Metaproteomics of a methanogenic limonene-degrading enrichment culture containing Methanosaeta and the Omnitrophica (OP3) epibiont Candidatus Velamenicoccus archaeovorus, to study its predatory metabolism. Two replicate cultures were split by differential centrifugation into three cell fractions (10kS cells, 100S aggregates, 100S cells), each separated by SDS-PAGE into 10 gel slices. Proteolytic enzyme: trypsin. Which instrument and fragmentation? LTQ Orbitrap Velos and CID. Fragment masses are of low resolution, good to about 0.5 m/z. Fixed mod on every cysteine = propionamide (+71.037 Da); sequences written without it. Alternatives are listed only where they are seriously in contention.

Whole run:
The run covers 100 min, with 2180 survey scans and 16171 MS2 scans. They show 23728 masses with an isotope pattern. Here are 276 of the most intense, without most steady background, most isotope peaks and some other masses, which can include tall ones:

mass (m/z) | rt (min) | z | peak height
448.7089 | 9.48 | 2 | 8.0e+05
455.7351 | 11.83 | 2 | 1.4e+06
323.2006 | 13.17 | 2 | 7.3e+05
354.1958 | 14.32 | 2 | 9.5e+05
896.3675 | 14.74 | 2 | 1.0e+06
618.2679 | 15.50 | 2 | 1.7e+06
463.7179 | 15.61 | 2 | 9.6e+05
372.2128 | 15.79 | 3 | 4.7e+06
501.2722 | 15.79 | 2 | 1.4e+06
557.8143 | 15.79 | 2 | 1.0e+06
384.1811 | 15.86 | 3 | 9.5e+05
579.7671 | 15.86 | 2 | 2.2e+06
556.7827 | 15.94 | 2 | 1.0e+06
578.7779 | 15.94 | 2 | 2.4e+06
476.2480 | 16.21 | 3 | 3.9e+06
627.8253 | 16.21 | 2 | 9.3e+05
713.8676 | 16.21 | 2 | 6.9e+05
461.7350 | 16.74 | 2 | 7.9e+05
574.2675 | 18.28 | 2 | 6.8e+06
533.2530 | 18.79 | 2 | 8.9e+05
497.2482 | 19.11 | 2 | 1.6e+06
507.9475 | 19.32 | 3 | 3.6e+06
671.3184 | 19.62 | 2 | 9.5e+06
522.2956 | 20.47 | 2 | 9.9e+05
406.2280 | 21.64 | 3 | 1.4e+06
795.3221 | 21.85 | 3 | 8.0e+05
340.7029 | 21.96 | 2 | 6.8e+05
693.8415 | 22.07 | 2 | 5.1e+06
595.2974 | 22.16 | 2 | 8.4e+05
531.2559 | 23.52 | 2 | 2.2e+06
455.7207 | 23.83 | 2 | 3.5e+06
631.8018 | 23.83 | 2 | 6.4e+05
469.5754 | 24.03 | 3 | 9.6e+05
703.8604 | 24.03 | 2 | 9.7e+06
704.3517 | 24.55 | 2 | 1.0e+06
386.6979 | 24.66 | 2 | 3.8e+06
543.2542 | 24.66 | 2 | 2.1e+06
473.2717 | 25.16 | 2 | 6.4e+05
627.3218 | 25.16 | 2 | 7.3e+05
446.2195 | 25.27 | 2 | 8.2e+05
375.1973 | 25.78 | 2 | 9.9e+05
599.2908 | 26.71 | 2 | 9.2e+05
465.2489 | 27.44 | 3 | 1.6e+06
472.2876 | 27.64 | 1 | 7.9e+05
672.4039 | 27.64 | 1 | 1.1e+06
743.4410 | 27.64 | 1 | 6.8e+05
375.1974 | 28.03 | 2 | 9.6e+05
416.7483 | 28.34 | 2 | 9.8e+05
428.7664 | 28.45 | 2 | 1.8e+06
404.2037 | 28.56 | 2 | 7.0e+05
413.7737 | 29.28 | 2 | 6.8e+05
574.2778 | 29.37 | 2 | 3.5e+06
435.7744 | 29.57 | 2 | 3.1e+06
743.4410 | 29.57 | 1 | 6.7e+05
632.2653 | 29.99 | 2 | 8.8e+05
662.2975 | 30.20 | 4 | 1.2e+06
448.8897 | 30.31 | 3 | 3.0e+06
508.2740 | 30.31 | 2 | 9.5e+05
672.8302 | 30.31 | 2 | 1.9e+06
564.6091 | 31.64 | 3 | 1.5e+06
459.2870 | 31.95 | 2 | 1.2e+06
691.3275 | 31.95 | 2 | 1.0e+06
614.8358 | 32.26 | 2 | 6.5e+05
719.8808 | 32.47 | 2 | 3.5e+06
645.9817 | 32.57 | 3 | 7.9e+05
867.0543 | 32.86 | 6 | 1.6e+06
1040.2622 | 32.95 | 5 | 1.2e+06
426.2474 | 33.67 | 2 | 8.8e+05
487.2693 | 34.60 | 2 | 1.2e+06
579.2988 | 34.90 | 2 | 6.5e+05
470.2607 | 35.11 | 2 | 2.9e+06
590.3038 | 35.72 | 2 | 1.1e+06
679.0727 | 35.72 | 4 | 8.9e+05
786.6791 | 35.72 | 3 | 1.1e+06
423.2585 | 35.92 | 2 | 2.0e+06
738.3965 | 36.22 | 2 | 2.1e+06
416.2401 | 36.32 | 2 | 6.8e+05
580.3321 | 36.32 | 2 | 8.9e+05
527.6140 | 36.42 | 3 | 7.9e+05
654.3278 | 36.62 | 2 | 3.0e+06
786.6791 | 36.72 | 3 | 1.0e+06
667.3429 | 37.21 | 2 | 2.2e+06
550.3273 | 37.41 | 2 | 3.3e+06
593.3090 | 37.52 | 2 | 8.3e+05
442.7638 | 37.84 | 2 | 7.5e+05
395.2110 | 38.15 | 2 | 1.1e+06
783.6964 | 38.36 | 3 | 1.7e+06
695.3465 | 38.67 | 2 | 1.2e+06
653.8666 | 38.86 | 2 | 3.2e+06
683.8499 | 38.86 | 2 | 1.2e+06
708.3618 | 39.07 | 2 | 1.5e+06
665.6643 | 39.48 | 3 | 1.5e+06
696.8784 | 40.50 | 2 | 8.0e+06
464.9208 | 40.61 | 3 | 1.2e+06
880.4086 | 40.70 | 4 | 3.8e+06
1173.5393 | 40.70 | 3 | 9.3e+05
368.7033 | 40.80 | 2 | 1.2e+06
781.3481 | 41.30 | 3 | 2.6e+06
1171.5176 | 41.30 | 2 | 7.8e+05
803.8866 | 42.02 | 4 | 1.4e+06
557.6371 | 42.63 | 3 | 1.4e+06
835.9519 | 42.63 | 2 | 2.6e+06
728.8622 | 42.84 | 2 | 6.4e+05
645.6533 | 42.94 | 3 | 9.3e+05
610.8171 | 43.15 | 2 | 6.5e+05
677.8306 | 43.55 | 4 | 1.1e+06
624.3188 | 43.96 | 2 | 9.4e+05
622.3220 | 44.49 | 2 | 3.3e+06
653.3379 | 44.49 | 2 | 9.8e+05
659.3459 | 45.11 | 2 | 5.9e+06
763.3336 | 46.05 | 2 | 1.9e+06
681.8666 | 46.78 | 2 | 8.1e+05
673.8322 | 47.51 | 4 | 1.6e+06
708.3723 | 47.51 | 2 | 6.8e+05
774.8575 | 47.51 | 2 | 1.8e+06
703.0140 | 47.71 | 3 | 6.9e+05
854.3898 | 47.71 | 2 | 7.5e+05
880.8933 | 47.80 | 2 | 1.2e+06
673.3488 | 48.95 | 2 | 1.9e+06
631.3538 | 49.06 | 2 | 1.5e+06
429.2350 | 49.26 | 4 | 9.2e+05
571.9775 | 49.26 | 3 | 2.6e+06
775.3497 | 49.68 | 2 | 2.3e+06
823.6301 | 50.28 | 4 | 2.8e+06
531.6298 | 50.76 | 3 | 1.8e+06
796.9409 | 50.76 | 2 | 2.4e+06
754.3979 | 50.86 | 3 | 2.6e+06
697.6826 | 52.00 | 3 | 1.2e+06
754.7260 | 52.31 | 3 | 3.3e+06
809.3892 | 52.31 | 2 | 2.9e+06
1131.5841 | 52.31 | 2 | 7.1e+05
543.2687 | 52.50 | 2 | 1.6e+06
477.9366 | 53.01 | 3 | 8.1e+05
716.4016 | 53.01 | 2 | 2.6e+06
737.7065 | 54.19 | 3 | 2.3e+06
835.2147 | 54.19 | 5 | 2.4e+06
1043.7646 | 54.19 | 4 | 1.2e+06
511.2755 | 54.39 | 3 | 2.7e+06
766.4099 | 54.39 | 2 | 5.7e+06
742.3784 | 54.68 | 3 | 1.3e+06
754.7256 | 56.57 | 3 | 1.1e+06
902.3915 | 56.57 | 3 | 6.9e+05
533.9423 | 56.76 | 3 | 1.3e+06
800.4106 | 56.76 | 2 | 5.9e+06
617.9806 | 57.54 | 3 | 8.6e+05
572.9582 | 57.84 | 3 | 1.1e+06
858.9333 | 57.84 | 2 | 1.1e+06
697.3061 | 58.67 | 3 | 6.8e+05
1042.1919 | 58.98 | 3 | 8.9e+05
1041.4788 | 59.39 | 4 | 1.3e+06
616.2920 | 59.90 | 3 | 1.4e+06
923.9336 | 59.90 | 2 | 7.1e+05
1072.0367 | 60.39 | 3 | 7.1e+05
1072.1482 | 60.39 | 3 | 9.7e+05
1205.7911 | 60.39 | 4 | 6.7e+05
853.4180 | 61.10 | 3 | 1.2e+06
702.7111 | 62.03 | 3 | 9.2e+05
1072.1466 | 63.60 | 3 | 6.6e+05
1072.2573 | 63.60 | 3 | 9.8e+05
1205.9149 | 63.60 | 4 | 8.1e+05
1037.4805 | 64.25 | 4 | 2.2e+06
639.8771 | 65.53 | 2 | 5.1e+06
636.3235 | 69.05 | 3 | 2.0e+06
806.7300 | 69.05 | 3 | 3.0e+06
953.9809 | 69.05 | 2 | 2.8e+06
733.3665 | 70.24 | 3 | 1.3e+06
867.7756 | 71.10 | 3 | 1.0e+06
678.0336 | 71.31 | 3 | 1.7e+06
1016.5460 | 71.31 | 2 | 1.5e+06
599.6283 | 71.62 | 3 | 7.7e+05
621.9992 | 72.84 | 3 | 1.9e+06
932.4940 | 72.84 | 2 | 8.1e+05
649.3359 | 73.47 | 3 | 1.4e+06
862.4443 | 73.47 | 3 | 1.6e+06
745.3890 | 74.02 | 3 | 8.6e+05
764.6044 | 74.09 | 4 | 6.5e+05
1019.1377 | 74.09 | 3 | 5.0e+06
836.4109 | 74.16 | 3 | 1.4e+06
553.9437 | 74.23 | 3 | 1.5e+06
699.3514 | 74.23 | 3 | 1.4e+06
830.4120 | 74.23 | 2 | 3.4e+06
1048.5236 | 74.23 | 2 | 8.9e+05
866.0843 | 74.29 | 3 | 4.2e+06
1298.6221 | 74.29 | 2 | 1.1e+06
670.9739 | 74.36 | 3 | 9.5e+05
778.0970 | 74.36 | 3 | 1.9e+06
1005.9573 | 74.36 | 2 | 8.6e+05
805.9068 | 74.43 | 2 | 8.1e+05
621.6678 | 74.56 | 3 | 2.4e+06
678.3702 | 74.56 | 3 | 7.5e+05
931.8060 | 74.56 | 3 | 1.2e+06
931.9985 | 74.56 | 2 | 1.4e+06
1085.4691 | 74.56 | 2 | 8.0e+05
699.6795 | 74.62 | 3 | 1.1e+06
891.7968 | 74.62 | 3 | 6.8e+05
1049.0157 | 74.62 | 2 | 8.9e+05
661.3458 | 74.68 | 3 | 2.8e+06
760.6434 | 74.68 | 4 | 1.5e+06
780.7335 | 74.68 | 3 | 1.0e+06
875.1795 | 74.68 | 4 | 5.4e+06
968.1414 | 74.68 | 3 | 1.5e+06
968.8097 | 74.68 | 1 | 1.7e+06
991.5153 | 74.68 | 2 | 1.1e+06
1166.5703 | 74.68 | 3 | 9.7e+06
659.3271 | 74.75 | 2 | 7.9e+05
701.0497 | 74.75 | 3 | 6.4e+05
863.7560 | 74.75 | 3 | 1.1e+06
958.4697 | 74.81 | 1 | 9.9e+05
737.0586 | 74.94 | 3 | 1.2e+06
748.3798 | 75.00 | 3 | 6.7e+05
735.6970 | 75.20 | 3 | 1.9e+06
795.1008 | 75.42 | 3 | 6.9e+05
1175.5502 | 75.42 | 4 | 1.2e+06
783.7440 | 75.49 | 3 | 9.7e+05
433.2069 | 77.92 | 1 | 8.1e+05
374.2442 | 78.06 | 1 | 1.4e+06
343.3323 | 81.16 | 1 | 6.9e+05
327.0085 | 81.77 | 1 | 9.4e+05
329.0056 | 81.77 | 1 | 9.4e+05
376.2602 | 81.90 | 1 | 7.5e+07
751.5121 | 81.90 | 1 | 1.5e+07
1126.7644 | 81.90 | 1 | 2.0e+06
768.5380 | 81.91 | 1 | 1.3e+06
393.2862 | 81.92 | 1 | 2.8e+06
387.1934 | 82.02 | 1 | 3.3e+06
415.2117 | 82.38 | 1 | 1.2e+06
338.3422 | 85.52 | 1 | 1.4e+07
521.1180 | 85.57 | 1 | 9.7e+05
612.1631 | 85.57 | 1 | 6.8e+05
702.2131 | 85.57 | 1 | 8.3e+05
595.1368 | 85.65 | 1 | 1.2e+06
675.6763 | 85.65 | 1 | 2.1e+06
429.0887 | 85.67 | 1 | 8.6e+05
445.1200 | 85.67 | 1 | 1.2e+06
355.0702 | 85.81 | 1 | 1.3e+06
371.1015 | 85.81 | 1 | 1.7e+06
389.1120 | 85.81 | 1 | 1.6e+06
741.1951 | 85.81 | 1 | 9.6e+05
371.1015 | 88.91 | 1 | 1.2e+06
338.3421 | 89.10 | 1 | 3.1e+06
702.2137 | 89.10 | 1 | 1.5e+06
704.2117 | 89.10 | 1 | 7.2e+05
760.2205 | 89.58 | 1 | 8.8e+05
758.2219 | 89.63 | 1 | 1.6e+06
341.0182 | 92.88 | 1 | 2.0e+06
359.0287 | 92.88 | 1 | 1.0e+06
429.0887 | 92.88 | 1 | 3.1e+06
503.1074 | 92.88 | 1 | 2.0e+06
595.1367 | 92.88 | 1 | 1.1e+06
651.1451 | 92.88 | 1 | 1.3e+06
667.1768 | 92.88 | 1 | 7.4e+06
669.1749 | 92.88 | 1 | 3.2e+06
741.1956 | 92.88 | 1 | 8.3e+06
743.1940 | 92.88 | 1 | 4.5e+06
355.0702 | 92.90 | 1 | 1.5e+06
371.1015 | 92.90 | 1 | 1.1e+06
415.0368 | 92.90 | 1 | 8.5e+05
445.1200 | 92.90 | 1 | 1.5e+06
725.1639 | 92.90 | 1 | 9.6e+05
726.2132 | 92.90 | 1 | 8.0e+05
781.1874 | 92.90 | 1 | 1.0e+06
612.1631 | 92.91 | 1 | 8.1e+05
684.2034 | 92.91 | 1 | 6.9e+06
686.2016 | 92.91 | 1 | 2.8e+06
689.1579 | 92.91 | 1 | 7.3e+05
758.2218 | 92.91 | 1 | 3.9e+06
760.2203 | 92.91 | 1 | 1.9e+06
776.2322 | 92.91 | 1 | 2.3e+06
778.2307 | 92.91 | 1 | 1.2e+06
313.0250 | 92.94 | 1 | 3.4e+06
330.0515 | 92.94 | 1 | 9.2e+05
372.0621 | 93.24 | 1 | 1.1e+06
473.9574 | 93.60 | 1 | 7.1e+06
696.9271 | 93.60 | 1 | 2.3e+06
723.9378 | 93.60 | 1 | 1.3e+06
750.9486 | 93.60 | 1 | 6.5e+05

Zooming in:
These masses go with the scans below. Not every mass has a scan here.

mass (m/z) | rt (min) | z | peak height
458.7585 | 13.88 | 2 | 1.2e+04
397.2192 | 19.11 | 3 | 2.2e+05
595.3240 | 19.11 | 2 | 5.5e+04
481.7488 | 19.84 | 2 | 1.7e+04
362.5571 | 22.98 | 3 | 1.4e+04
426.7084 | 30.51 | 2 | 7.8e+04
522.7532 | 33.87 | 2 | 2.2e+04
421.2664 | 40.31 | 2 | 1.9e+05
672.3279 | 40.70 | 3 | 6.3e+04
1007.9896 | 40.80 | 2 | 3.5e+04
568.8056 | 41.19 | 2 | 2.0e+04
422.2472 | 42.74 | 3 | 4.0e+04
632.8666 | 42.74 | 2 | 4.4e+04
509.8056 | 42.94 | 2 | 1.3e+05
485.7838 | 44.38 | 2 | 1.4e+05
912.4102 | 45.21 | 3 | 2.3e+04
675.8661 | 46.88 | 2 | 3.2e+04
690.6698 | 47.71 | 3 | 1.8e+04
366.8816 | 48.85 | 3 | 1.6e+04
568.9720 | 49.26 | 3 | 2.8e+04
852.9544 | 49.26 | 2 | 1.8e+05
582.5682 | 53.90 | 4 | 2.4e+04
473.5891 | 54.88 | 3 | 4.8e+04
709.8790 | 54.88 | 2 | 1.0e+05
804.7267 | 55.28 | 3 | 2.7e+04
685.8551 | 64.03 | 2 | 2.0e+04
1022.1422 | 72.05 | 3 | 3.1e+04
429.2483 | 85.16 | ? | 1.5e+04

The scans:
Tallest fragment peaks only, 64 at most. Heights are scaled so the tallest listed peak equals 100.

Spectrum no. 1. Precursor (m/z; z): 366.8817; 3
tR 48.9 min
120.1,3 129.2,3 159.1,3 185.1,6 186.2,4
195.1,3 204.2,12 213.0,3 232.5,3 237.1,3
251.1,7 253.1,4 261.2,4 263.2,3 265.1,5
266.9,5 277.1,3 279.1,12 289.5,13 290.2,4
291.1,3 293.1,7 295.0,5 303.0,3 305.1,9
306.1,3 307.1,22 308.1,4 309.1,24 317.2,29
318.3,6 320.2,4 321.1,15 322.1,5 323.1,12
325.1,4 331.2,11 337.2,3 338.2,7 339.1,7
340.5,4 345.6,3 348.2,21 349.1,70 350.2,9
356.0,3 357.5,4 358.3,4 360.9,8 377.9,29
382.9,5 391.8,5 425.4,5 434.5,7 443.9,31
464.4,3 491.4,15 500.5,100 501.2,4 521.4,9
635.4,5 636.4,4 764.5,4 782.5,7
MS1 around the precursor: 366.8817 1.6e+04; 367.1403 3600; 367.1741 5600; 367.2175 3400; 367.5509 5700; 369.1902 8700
Fragment annotation: 204.2 y(2) +GK, 317.2 y(3) +L, 464.4 y(4) +F, 521.4 y(5) +G, 261.2 y(5)++, 443.9 y(8)++ +HLD, 500.5 y(9)++ +I, 635.4 b(6), 782.5 b(7) +F, 391.8 b(7)++, 129.2 y(1)-H2O, 491.4 y(9)-H2O++, 309.1 b(6)-H2O++, 360.9 p-H2O+++, 120.1 imm F
ID: VIHLDGFLGK
ID confidence: very high, 99%

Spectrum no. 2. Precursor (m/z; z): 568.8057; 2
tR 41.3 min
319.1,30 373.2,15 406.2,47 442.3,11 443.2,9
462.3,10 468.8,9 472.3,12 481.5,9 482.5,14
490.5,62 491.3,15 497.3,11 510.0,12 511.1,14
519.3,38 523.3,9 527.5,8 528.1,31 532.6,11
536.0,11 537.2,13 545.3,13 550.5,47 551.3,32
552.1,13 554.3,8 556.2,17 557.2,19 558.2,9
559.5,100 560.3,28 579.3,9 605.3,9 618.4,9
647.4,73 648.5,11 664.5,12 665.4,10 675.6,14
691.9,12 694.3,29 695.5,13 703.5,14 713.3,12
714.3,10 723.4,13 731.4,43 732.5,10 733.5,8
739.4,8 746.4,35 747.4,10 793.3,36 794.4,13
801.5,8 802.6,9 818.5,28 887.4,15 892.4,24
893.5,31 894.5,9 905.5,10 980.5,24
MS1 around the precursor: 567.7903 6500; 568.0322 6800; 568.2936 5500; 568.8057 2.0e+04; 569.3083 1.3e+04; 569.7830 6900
Fragment annotation: 319.1 y(3) +SGR, 406.2 y(4) +S, 519.3 y(5) +L, 647.4 y(6) +Q, 746.4 y(7) +V, 893.5 y(8) +F, 980.5 y(9) +S, 618.4 b(6), 731.4 b(7) +L, 818.5 b(8) +S, 905.5 b(9) +S, 373.2 b(4)-H2O, 472.3 b(5)-H2O, 887.4 b(9)-H2O, 559.5 p-H2O++, 648.5 y(6) isotope, 732.5 b(7) isotope, 747.4 y(7) isotope, 894.5 y(8) isotope
ID: GVSFVQLSSGR
ID confidence: very high, 99%

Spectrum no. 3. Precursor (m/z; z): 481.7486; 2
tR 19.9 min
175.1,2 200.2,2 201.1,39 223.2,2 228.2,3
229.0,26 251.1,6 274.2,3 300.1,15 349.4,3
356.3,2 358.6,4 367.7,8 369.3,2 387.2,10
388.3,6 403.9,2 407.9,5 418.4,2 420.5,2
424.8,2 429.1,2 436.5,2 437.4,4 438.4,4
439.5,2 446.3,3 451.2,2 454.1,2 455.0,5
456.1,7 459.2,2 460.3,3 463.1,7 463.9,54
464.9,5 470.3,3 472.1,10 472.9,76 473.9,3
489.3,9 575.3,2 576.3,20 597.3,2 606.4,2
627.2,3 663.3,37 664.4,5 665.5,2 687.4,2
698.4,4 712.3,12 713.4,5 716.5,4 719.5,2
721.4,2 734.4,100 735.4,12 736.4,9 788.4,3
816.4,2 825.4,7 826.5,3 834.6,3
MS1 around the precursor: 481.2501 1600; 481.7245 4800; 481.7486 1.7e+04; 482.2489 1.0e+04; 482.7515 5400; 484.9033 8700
Fragment annotation: 175.1 y(1) +R, 274.2 y(2) +V, 388.3 y(3) +N, 489.3 y(4) +T, 576.3 y(5) +S, 663.3 y(6) +S, 734.4 y(7) +A, 367.7 y(7)++, 229.0 b(2) +DI, 300.1 b(3) +A, 387.2 b(4) +S, 575.3 b(6) +ST, 788.4 b(8) +NV, 456.1 b(5)-H2O, 201.1 a(2), 472.9 p-H2O++, 664.4 y(6) isotope, 735.4 y(7) isotope
ID: DIASSTNVR
ID confidence: very high, 99%

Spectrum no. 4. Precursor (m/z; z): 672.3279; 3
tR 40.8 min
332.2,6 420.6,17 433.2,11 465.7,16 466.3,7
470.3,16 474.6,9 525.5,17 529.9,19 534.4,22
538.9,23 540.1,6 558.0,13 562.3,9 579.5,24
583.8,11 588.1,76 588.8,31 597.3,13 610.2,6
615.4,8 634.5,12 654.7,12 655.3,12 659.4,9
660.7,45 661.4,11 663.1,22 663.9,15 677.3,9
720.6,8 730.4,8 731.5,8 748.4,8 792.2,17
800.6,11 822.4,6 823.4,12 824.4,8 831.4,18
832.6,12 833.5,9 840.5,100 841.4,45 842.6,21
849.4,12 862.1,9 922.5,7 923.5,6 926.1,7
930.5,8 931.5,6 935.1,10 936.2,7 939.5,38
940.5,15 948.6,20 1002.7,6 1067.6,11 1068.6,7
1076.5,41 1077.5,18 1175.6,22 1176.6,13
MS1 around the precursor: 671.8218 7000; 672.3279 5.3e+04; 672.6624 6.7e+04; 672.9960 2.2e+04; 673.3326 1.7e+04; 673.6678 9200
Fragment annotation: 332.2 y(3) +GQK, 433.2 y(4) +T, 562.3 y(5) +E, 840.5 y(7) +YD, 939.5 y(8) +V, 470.3 y(8)++, 1067.6 y(9) +Q, 534.4 y(9)++, 583.8 y(10)++ +V, 634.5 y(11)++ +T, 720.6 y(13)++ +TA, 748.4 b(8), 849.4 b(9) +T, 948.6 b(10) +V, 1076.5 b(11) +Q, 538.9 b(11)++, 1175.6 b(12) +V, 588.1 b(12)++, 792.2 b(15)++ +YDE, 935.1 b(18)++ +TGQ, 822.4 y(7)-H2O, 922.5 y(8)-NH3, 730.4 b(8)-H2O, 831.4 b(9)-H2O, 930.5 b(10)-H2O, 529.9 b(11)-H2O++, 579.5 b(12)-H2O++, 862.1 b(17)-H2O++, 926.1 b(18)-H2O++, 659.4 b(7)-H2O or y(6)-H2O, 677.3 y(6) or b(7), 832.6 b(9)-H2O isotope, 940.5 y(8) isotope, 1068.6 y(9) isotope, 1077.5 b(11) isotope, 1176.6 b(12) isotope
ID: LGYGANTATVQVYDETGQK
ID confidence: very high, 99%

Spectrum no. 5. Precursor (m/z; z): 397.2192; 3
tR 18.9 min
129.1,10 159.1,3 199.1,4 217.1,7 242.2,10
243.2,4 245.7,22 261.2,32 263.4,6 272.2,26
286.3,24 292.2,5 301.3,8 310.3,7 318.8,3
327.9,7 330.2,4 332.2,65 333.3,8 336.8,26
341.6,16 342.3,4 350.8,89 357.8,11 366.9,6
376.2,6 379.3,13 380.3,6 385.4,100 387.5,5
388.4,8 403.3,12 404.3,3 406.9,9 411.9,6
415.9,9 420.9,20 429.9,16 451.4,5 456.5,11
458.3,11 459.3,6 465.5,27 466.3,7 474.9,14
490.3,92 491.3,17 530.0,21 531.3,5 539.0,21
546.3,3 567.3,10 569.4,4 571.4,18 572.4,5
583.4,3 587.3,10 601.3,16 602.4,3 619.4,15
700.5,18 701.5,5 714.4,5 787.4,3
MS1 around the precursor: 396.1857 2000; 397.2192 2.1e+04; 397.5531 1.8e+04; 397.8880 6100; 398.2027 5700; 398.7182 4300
Fragment annotation: 261.2 y(3) +GGK, 332.2 y(4) +A, 403.3 y(5) +A, 490.3 y(6) +S, 245.7 y(6)++, 619.4 y(7) +E, 310.3 y(7)++, 366.9 y(8)++ +L, 474.9 y(10)++ +SE, 539.0 y(11)++ +K, 242.2 b(2) +LK, 458.3 b(4) +SE, 571.4 b(5) +L, 286.3 b(5)++, 700.5 b(6) +E, 350.8 b(6)++, 787.4 b(7) +S, 429.9 b(8)++ +A, 465.5 b(9)++ +A, 601.3 y(7)-H2O, 714.4 y(8)-H2O, 357.8 y(8)-H2O++, 530.0 y(11)-H2O++, 420.9 b(8)-H2O++, 456.5 b(9)-H2O++, 385.4 b(7)-H2O++ or y(5)-H2O, 404.3 y(5) isotope, 491.3 y(6) isotope, 572.4 b(5) isotope, 602.4 y(7)-H2O isotope, 701.5 b(6) isotope
ID: LKSELESAAGGK
ID confidence: very high, 99%

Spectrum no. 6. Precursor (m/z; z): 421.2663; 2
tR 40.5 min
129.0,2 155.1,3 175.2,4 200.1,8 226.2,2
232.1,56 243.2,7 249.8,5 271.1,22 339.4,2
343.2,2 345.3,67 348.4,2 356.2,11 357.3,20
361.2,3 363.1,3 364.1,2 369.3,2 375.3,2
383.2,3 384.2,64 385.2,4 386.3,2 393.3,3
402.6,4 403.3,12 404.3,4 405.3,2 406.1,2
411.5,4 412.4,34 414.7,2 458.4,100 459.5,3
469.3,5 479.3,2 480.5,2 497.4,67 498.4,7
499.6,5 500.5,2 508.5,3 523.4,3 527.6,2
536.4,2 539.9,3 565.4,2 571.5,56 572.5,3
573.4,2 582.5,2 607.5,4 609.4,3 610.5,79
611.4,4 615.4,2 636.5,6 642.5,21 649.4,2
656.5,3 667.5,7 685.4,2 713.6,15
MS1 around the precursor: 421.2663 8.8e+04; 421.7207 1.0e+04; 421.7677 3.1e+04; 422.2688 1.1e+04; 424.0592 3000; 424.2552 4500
Fragment annotation: 175.2 y(1) +R, 232.1 y(2) +G, 345.3 y(3) +L, 458.4 y(4) +L, 571.5 y(5) +L, 642.5 y(6) +A, 713.6 y(7) +A, 357.3 y(7)++, 200.1 b(3) +GAA, 271.1 b(4) +A, 384.2 b(5) +L, 497.4 b(6) +L, 610.5 b(7) +L, 667.5 b(8) +G, 649.4 b(8)-H2O, 243.2 a(4), 356.2 a(5), 412.4 p-H2O++, 385.2 b(5) isotope, 459.5 y(4) isotope, 498.4 b(6) isotope, 572.5 y(5) isotope, 611.4 b(7) isotope
ID: GAAALLLGR
ID confidence: very high, 99%

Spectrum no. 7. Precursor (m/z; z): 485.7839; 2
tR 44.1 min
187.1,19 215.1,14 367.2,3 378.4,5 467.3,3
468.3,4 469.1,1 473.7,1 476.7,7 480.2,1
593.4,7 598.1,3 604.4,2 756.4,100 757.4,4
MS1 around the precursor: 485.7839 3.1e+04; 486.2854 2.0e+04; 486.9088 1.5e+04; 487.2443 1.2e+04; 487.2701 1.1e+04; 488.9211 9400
Fragment annotation: 367.2 y(3) +YGK, 480.2 y(4) +L, 593.4 y(5) +I, 756.4 y(6) +Y, 215.1 b(2) +TI, 378.4 b(3) +Y, 604.4 b(5) +IL, 187.1 a(2) or y(2)-NH3, 476.7 p-H2O++, 757.4 y(6) isotope
ID: TIYILYGK
ID confidence: very high, 99%

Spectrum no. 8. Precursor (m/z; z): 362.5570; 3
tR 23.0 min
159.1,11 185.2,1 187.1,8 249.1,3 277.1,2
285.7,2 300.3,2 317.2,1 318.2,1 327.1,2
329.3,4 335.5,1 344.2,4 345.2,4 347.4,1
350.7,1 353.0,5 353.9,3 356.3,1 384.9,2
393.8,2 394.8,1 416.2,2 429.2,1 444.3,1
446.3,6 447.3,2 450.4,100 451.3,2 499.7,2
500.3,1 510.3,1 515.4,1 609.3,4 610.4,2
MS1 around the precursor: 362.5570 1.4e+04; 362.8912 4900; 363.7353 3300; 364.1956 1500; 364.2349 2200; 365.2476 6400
Fragment annotation: 329.3 y(6)++, 393.8 y(7)++ +E, 450.4 y(8)++ +I, 187.1 b(2) +SV, 300.3 b(3) +I, 159.1 a(2)
ID: SVIEIKPTAK
ID confidence: high, 90%

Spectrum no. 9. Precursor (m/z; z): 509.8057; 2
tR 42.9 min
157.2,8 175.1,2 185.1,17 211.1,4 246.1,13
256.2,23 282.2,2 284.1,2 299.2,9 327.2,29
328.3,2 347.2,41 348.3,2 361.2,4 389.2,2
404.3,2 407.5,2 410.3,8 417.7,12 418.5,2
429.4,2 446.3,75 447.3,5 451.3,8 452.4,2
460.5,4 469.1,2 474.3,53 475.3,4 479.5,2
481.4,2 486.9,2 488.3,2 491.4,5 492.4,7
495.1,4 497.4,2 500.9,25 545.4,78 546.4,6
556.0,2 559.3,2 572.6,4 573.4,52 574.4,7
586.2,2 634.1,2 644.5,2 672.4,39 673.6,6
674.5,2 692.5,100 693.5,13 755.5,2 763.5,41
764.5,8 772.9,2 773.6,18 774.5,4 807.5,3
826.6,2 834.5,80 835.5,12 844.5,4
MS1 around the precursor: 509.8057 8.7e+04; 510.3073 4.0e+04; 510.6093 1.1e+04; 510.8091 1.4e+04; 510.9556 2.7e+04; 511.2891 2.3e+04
Fragment annotation: 175.1 y(1) +R, 246.1 y(2) +A, 347.2 y(3) +T, 446.3 y(4) +V, 545.4 y(5) +V, 692.5 y(6) +F, 763.5 y(7) +A, 834.5 y(8) +A, 417.7 y(8)++, 185.1 b(2) +AL, 256.2 b(3) +A, 327.2 b(4) +A, 474.3 b(5) +F, 573.4 b(6) +V, 672.4 b(7) +V, 773.6 b(8) +T, 844.5 b(9) +A, 429.4 y(4)-NH3, 755.5 b(8)-H2O, 826.6 b(9)-H2O, 299.2 a(4), 500.9 p-H2O++, 447.3 y(4) isotope, 475.3 b(5) isotope, 546.4 y(5) isotope, 574.4 b(6) isotope, 673.6 b(7) isotope, 693.5 y(6) isotope, 764.5 y(7) isotope, 774.5 b(8) isotope, 835.5 y(8) isotope
ID: ALAAFVVTAR
ID confidence: very high, 99%

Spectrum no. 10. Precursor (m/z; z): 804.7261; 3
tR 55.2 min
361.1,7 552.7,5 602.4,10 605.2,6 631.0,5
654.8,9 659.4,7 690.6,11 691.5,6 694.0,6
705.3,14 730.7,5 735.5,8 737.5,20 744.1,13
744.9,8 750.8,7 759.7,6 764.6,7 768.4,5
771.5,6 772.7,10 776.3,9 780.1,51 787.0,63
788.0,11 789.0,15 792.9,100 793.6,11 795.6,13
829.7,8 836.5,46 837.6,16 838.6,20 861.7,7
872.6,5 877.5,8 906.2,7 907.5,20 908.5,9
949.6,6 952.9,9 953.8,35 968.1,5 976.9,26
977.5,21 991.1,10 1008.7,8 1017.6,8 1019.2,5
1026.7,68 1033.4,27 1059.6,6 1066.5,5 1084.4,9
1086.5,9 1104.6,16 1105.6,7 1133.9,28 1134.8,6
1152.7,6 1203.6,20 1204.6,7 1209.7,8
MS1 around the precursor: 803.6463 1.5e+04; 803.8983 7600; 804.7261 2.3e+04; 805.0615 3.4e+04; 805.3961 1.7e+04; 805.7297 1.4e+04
Fragment annotation: 361.1 y(3) +DVK, 737.5 y(6) +NYV, 836.5 y(7) +V, 907.5 y(8) +A, 1008.7 y(9) +T, 1152.7 y(11) +GS, 1209.7 y(12) +G, 654.8 y(13)++ +V, 690.6 y(14)++ +A, 768.4 y(16)++ +GV, 861.7 y(17)++ +W, 877.5 b(8), 1033.4 b(10) +GV, 1104.6 b(11) +A, 1203.6 b(12) +V, 602.4 b(12)++, 631.0 b(13)++ +G, 659.4 b(14)++ +G, 789.0 b(17)++ +STA, 838.6 b(18)++ +V, 976.9 b(20)++ +NY, 1026.7 b(21)++ +V, 1086.5 b(11)-H2O, 694.0 b(15)-H2O++, 780.1 b(17)-H2O++, 1017.6 b(21)-H2O++, 1084.4 y(21)++ or b(22)++, 837.6 y(7) isotope, 908.5 y(8) isotope, 1105.6 b(11) isotope, 1204.6 b(12) isotope
ID: SGTTDTQWGVAVGGSTAVNYVDVK
ID confidence: very high, 99%

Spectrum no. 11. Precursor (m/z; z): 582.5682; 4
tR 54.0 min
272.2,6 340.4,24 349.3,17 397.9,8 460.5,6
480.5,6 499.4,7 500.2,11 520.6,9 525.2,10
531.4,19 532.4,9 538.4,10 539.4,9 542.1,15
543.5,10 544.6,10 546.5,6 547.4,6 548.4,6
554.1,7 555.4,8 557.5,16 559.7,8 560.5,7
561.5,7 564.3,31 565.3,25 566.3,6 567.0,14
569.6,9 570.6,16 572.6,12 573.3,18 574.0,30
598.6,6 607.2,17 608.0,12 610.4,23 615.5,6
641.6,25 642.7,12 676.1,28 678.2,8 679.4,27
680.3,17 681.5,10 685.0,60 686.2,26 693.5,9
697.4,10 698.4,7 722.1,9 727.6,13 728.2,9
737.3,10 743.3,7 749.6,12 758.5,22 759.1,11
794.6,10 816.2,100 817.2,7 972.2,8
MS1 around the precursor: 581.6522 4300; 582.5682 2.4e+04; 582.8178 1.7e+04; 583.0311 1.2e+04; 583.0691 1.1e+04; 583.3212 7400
Fragment annotation: 272.2 y(2) +PR, 499.4 y(4) +NI, 697.4 y(6) +PT, 349.3 y(6)++, 480.5 y(8)++ +FD, 573.3 y(10)++ +VS, 743.3 b(7), 641.6 b(12)++, 758.5 b(14)++ +SF, 816.2 b(15)++ +D, 972.2 b(18)++ +PTN, 564.3 y(10)-H2O++, 685.0 b(13)++ or y(19)+++
ID: KFISGPLRPADVSFDPTNIPR
ID confidence: very high, 99%

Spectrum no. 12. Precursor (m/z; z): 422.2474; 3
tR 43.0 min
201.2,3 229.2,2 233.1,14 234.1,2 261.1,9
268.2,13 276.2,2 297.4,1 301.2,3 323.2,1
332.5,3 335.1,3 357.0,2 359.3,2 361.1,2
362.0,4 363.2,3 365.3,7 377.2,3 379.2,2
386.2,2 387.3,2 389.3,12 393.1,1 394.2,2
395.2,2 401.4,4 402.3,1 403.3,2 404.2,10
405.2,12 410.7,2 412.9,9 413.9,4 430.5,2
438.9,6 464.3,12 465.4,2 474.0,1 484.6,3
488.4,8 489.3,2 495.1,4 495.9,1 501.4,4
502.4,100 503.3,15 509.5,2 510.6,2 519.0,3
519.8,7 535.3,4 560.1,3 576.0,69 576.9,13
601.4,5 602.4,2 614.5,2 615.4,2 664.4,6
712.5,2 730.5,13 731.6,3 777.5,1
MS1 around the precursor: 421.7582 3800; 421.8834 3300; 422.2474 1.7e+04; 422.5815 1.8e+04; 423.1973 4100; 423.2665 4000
Fragment annotation: 276.2 y(2) +EK, 389.3 y(3) +L, 488.4 y(4) +V, 601.4 y(5) +I, 301.2 y(5)++, 730.5 y(6) +E, 401.4 y(7)++ +A, 365.3 b(3) +HVQ, 464.3 b(4) +V, 233.1 b(4)++, 535.3 b(5) +A, 268.2 b(5)++, 664.4 b(6) +E, 438.9 b(8)++ +IV, 465.4 b(4) isotope, 489.3 y(4) isotope, 602.4 y(5) isotope, 731.6 y(6) isotope
ID: HVQVAEIVLEK
ID confidence: very high, 99%

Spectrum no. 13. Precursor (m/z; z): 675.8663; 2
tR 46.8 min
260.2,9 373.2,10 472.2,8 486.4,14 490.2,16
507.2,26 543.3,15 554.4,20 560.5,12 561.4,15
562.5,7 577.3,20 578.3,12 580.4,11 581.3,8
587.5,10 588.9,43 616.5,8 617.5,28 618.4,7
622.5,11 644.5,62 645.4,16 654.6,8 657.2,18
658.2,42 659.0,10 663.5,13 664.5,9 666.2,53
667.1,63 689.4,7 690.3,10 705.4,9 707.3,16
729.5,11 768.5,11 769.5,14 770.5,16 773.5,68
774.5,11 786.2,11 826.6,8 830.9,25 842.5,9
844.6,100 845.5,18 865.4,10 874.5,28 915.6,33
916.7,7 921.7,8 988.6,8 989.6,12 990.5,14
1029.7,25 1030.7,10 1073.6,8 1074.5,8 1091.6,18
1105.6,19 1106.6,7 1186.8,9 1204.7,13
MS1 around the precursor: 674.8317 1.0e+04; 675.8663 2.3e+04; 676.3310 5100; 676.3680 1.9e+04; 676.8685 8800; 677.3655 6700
Fragment annotation: 260.2 y(2) +LK, 373.2 y(3) +I, 486.4 y(4) +L, 587.5 y(5) +T, 644.5 y(6) +G, 773.5 y(7) +E, 844.6 y(8) +A, 915.6 y(9) +A, 1029.7 y(10) +N, 588.9 y(11)++ +F, 507.2 b(5), 707.3 b(7) +AE, 865.4 b(9) +GT, 1091.6 b(11) +LI, 1204.7 b(12) +L, 826.6 y(8)-H2O, 490.2 b(5)-NH3, 689.4 b(7)-H2O, 690.3 b(7)-NH3, 1073.6 b(11)-H2O, 667.1 p-H2O++, 645.4 y(6) isotope, 774.5 y(7) isotope, 845.5 y(8) isotope, 916.7 y(9) isotope, 1030.7 y(10) isotope
ID: SSFNAAEGTLILK
ID confidence: very high, 99%

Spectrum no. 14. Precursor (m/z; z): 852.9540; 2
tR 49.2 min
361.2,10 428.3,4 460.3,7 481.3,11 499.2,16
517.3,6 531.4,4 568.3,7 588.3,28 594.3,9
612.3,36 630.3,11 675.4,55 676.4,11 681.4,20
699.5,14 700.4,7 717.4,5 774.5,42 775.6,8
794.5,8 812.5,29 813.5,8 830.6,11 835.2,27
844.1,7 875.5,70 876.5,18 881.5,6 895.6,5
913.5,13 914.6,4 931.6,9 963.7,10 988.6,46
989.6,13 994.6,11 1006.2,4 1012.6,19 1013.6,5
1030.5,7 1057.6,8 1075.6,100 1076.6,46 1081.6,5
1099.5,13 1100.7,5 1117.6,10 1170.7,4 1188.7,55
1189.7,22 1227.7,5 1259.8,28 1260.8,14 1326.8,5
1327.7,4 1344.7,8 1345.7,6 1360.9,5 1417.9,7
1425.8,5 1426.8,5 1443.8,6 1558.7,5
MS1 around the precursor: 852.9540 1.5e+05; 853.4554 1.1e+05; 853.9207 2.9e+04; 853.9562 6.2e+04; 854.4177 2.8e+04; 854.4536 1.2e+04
Fragment annotation: 361.2 y(3) +VDK, 460.3 y(4) +V, 531.4 y(5) +A, 588.3 y(6) +G, 675.4 y(7) +S, 774.5 y(8) +V, 875.5 y(9) +T, 988.6 y(10) +L, 1075.6 y(11) +S, 1188.7 y(12) +L, 1259.8 y(13) +A, 1360.9 y(14) +T, 1417.9 y(15) +G, 517.3 b(6), 630.3 b(7) +L, 717.4 b(8) +S, 931.6 b(10) +LT, 1030.5 b(11) +V, 1117.6 b(12) +S, 1344.7 b(15) +GAV, 1443.8 b(16) +V, 1057.6 y(11)-H2O, 1170.7 y(12)-H2O, 428.3 b(5)-H2O, 499.2 b(6)-H2O, 612.3 b(7)-H2O, 699.5 b(8)-H2O, 812.5 b(9)-H2O, 913.5 b(10)-H2O, 1012.6 b(11)-H2O, 1099.5 b(12)-H2O, 1227.7 b(14)-H2O, 1326.8 b(15)-H2O, 1425.8 b(16)-H2O, 844.1 p-H2O++, 676.4 y(7) isotope, 700.4 b(8)-H2O isotope, 775.6 y(8) isotope, 813.5 b(9)-H2O isotope, 876.5 y(9) isotope, 914.6 b(10)-H2O isotope, 989.6 y(10) isotope, 1013.6 b(11)-H2O isotope, 1076.6 y(11) isotope, 1100.7 b(12)-H2O isotope, 1189.7 y(12) isotope, 1260.8 y(13) isotope, 1327.7 b(15)-H2O isotope, 1345.7 b(15) isotope
ID: TGEGTALSLTVSGAVVDK
ID confidence: very high, 99%

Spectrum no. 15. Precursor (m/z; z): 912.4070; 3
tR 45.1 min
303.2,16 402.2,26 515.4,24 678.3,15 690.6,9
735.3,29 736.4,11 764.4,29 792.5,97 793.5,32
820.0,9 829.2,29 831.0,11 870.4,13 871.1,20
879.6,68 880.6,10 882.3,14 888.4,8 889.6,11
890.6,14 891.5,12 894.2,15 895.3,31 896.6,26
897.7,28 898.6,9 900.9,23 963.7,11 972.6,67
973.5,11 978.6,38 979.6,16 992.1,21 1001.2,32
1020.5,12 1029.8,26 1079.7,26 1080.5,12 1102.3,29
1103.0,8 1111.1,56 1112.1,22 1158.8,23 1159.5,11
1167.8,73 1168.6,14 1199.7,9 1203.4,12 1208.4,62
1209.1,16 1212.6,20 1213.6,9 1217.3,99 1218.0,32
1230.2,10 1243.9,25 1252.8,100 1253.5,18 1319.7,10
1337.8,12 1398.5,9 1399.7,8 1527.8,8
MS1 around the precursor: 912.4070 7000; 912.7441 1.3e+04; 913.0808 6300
Fragment annotation: 303.2 y(3) +AGR, 402.2 y(4) +V, 515.4 y(5) +I, 678.3 y(6) +Y, 735.3 y(7) +G, 792.5 y(8) +G, 978.6 y(10) +AD, 1079.7 y(11) +T, 1337.8 y(13) +EE, 1212.6 b(11), 1398.5 b(13) +SV, 1527.8 b(14) +E, 764.4 b(14)++, 829.2 b(15)++ +E, 879.6 b(16)++ +T, 972.6 b(18)++ +AD, 1001.2 b(19)++ +G, 1029.8 b(20)++ +G, 1111.1 b(21)++ +Y, 1167.8 b(22)++ +I, 1217.3 b(23)++ +V, 1252.8 b(24)++ +A, 889.6 y(9)-H2O, 870.4 b(16)-H2O++, 1020.5 b(20)-H2O++, 820.0 b(15)-H2O++ or y(24)+++, 1208.4 y(12) or b(23)-H2O++, 736.4 y(7) isotope, 793.5 y(8) isotope, 979.6 y(10) isotope, 1080.5 y(11) isotope, 1213.6 b(11) isotope, 1399.7 b(13) isotope
ID: NYGGAREDEGYSVEETADGGYIVAGR
ID confidence: very high, 99%

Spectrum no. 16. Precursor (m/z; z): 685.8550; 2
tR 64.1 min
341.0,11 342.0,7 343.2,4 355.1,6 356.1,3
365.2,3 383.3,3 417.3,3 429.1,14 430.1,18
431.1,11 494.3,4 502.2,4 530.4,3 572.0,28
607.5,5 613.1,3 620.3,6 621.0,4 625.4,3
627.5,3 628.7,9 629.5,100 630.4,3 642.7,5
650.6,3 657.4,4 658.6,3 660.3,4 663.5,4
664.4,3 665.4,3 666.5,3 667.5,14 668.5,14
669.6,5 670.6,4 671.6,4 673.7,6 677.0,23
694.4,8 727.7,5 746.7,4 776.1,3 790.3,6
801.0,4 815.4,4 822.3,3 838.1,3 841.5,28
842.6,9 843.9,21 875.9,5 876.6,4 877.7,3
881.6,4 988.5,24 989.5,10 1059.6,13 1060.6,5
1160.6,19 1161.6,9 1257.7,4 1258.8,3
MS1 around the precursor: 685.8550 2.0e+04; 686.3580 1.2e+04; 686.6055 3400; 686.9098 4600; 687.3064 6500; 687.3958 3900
Fragment annotation: 494.3 y(4), 607.5 y(5) +L, 694.4 y(6) +S, 841.5 y(7) +F, 988.5 y(8) +F, 1059.6 y(9) +A, 1160.6 y(10) +T, 1257.7 y(11) +P, 629.5 y(11)++, 383.3 b(4), 572.0 y(10)-H2O++, 677.0 p-H2O++, 842.6 y(7) isotope, 989.5 y(8) isotope, 1060.6 y(9) isotope, 1161.6 y(10) isotope, 1258.8 y(11) isotope
ID: IPTAFFSLEMSK
ID confidence: very high, 99%

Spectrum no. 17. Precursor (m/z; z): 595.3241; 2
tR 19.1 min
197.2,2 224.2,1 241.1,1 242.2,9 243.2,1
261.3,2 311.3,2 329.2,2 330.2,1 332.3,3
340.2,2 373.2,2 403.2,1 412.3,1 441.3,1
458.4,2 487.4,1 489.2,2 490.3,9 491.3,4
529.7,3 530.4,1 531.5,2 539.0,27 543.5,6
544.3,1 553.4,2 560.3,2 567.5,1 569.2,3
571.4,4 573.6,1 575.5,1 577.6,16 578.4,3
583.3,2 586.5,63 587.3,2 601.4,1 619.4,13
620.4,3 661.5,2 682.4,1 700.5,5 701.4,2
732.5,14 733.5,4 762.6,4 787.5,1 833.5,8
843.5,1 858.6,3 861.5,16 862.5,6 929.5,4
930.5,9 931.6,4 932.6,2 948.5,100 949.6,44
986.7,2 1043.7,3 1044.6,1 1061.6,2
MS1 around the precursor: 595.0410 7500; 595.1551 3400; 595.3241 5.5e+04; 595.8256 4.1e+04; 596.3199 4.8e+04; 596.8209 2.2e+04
Same neutral mass as scan 5, at another charge and at about the same time. Shared peaks include that scan's b(2), b(5), b(6), y(3), y(4), y(6), y(7) and y(11)++.
Fragment annotation: 261.3 y(3) +GGK, 332.3 y(4) +A, 490.3 y(6) +SA, 619.4 y(7) +E, 732.5 y(8) +L, 861.5 y(9) +E, 948.5 y(10) +S, 539.0 y(11)++ +K, 242.2 b(2) +LK, 329.2 b(3) +S, 571.4 b(5) +EL, 700.5 b(6) +E, 858.6 b(8) +SA, 929.5 b(9) +A, 986.7 b(10) +G, 1043.7 b(11) +G, 930.5 y(10)-H2O, 311.3 b(3)-H2O, 543.5 a(5), 586.5 p-H2O++, 491.3 y(6) isotope, 620.4 y(7) isotope, 701.4 b(6) isotope, 733.5 y(8) isotope, 862.5 y(9) isotope, 949.6 y(10) isotope, 1044.6 b(11) isotope
ID: LKSELESAAGGK
ID confidence: very high, 99%

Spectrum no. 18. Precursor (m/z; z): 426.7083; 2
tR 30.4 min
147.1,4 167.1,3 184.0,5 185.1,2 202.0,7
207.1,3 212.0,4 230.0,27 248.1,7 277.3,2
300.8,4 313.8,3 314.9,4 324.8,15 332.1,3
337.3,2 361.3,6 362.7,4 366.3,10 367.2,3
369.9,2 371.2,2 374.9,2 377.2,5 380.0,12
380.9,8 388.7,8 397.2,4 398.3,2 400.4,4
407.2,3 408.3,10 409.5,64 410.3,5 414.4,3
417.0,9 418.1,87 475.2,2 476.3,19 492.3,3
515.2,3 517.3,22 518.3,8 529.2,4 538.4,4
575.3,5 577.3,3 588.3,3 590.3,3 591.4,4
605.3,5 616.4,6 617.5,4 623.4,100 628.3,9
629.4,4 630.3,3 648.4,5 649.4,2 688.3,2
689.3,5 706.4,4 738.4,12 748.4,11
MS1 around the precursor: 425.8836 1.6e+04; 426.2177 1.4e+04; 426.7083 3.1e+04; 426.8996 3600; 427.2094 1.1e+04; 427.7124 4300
Fragment annotation: 147.1 y(1) +K, 248.1 y(2) +T, 361.3 y(3) +L, 476.3 y(4) +D, 623.4 y(5) +F, 738.4 y(6) +D, 230.0 b(2) +ND, 377.2 b(3) +F, 492.3 b(4) +D, 706.4 b(6) +LT, 212.0 b(2)-H2O, 475.2 b(4)-NH3, 588.3 b(5)-NH3, 688.3 b(6)-H2O, 689.3 b(6)-NH3, 202.0 a(2), 418.1 p-H2O++
ID: NDFDLTK
ID confidence: very high, 99%

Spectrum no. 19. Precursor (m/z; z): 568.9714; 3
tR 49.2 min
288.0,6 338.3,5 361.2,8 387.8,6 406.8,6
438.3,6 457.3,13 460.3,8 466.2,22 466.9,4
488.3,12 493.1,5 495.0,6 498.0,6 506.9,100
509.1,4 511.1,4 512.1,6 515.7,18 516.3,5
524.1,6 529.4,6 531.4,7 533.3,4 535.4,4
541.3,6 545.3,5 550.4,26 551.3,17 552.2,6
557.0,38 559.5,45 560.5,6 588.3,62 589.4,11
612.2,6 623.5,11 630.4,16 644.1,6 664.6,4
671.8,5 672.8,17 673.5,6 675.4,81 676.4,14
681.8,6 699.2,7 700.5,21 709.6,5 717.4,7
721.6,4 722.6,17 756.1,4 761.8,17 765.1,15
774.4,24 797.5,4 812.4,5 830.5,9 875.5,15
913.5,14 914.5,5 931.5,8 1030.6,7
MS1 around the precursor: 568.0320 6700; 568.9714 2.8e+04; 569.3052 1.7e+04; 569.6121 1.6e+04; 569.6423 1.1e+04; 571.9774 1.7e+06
The same neutral mass as scan 14, at another charge and at about the same time. The peaks in common include scan 14's b(11), y(3), y(4), y(5), y(6), y(7), y(8) and y(9).
Fragment annotation: 361.2 y(3) +VDK, 460.3 y(4) +V, 531.4 y(5) +A, 588.3 y(6) +G, 675.4 y(7) +S, 774.4 y(8) +V, 875.5 y(9) +T, 438.3 y(9)++, 495.0 y(10)++ +L, 709.6 y(15)++, 717.4 b(8), 830.5 b(9) +L, 931.5 b(10) +T, 466.2 b(10)++, 1030.6 b(11) +V, 515.7 b(11)++, 559.5 b(12)++ +S, 623.5 b(14)++ +GA, 672.8 b(15)++ +V, 722.6 b(16)++ +V, 700.5 y(15)-H2O++, 765.1 y(16)-H2O++, 812.4 b(9)-H2O, 913.5 b(10)-H2O, 457.3 b(10)-H2O++, 506.9 b(11)-H2O++, 550.4 b(12)-H2O++, 630.4 b(7) or y(13)++, 589.4 y(6) isotope, 676.4 y(7) isotope, 914.5 b(10)-H2O isotope
ID: TGEGTALSLTVSGAVVDK
ID confidence: very high, 99%

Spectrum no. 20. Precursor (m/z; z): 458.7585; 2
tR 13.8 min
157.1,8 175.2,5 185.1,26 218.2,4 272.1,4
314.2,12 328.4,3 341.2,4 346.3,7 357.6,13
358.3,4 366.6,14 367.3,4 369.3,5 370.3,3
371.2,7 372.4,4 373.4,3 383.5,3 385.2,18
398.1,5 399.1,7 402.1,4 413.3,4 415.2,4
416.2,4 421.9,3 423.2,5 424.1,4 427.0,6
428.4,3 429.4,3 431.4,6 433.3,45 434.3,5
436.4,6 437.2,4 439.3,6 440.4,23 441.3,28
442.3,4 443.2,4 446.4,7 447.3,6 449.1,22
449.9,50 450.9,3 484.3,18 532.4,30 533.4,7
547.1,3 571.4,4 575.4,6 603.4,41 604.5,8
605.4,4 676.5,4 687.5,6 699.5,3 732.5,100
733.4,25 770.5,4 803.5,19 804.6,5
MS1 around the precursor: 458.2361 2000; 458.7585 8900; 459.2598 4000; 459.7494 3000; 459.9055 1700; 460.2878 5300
Fragment annotation: 218.2 y(2) +AK, 346.3 y(3) +Q, 433.3 y(4) +S, 532.4 y(5) +V, 603.4 y(6) +A, 732.5 y(7) +E, 803.5 y(8) +A, 185.1 b(2) +IA, 314.2 b(3) +E, 385.2 b(4) +A, 484.3 b(5) +V, 571.4 b(6) +S, 699.5 b(7) +Q, 770.5 b(8) +A, 416.2 y(4)-NH3, 157.1 a(2), 449.9 p-H2O++, 434.3 y(4) isotope, 533.4 y(5) isotope, 604.5 y(6) isotope, 733.4 y(7) isotope, 804.6 y(8) isotope
ID: IAEAVSQAK
ID confidence: very high, 99%

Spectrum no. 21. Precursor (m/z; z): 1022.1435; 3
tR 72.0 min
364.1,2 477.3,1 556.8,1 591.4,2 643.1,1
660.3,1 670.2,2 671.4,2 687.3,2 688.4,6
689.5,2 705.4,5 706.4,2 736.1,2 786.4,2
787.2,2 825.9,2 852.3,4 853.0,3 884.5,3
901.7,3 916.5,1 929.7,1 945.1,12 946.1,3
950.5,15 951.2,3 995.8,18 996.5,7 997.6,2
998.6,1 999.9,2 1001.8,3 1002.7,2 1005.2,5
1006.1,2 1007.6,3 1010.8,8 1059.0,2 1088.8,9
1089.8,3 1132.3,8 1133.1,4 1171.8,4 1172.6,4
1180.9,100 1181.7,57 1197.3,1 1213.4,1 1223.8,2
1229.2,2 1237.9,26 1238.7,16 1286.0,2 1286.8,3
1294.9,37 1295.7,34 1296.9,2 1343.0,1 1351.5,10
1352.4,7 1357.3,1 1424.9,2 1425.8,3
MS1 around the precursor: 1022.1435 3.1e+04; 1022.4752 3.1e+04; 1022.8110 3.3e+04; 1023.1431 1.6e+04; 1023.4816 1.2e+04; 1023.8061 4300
Fragment annotation: 884.5 y(8), 852.3 y(15)++, 945.1 y(16)++ +W, 995.8 y(17)++ +T, 1088.8 y(18)++ +W, 1132.3 y(19)++ +S, 1180.9 y(20)++ +P, 1237.9 y(21)++ +N, 1294.9 y(22)++ +N, 950.5 y(24)+++ +FI, 364.1 b(3) +TDF, 705.4 b(6) +INN, 688.4 b(6)-NH3, 1351.5 y(23)++ or y(12)-H2O, 689.5 b(6)-NH3 isotope, 706.4 b(6) isotope
ID: TDFINNPSWTWMTTEQDIGSHSIEVR
ID confidence: very high, 99%

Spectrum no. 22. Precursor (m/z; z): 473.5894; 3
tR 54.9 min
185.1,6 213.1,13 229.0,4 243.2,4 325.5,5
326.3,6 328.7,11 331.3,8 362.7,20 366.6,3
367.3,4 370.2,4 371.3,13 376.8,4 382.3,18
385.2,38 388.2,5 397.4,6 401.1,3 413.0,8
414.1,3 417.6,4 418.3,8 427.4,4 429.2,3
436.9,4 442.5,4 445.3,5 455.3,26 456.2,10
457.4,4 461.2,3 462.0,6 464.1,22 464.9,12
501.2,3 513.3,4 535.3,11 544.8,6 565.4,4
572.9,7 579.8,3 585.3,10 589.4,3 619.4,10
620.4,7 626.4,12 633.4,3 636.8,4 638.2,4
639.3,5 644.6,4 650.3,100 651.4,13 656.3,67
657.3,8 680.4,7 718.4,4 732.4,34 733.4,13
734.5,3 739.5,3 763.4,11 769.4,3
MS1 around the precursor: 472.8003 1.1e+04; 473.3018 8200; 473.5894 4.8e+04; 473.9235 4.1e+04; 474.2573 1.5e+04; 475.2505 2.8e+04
Fragment annotation: 388.2 y(3) +IQK, 535.3 y(4) +F, 650.3 y(5) +D, 763.4 y(6) +I, 382.3 y(6)++, 243.2 b(2) +IE, 585.3 b(5) +EVN, 656.3 b(6) +A, 328.7 b(6)++, 769.4 b(7) +I, 385.2 b(7)++, 370.2 y(3)-H2O, 371.3 y(3)-NH3, 633.4 y(5)-NH3, 651.4 y(5) isotope, 657.3 b(6) isotope
ID: IEEVNAIDFIQK
ID confidence: very high, 99%

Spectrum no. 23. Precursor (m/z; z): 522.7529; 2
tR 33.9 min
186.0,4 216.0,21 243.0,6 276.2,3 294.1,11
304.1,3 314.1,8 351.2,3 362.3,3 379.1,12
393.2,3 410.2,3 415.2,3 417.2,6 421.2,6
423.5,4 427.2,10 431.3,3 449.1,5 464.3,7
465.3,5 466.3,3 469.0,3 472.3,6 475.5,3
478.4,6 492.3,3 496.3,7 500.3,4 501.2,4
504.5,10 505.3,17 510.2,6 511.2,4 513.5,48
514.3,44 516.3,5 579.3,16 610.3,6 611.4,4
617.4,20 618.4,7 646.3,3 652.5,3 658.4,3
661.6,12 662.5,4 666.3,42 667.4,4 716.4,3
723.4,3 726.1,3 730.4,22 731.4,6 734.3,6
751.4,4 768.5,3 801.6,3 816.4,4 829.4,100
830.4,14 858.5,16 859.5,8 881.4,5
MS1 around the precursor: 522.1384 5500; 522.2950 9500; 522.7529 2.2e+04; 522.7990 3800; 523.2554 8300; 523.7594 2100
Fragment annotation: 294.1 y(2) +FK, 393.2 y(3) +V, 464.3 y(4) +A, 579.3 y(5) +D, 666.3 y(6) +S, 829.4 y(7) +Y, 216.0 b(2) +TN, 379.1 b(3) +Y, 751.4 b(7), 276.2 y(2)-H2O, 449.1 b(4)-NH3, 734.3 b(7)-NH3, 881.4 b(8)-NH3, 351.2 a(3), 513.5 p-H2O++, 667.4 y(6) isotope, 830.4 y(7) isotope
ID: TNYSDAVFK
ID confidence: very high, 99%

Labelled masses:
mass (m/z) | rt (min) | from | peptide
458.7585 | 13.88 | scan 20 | IAEAVSQAK
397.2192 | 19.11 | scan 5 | LKSELESAAGGK
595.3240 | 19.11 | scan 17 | LKSELESAAGGK
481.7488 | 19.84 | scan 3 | DIASSTNVR
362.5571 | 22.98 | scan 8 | SVIEIKPTAK
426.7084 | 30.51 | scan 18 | NDFDLTK
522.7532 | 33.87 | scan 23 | TNYSDAVFK
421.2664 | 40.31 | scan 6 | GAAALLLGR
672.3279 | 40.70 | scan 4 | LGYGANTATVQVYDETGQK
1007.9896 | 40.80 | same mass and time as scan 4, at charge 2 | LGYGANTATVQVYDETGQK
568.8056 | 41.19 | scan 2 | GVSFVQLSSGR
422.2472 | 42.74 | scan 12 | HVQVAEIVLEK
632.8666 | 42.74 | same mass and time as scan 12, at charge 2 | HVQVAEIVLEK
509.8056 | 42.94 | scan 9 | ALAAFVVTAR
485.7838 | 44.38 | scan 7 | TIYILYGK
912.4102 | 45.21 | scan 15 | NYGGAREDEGYSVEETADGGYIVAGR
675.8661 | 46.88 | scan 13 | SSFNAAEGTLILK
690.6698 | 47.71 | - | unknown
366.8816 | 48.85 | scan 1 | VIHLDGFLGK
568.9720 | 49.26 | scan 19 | TGEGTALSLTVSGAVVDK
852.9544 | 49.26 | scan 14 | TGEGTALSLTVSGAVVDK
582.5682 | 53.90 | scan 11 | KFISGPLRPADVSFDPTNIPR
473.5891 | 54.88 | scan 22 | IEEVNAIDFIQK
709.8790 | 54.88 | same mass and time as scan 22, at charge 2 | IEEVNAIDFIQK
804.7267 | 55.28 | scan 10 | SGTTDTQWGVAVGGSTAVNYVDVK
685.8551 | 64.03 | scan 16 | IPTAFFSLEMSK
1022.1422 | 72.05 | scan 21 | TDFINNPSWTWMTTEQDIGSHSIEVR
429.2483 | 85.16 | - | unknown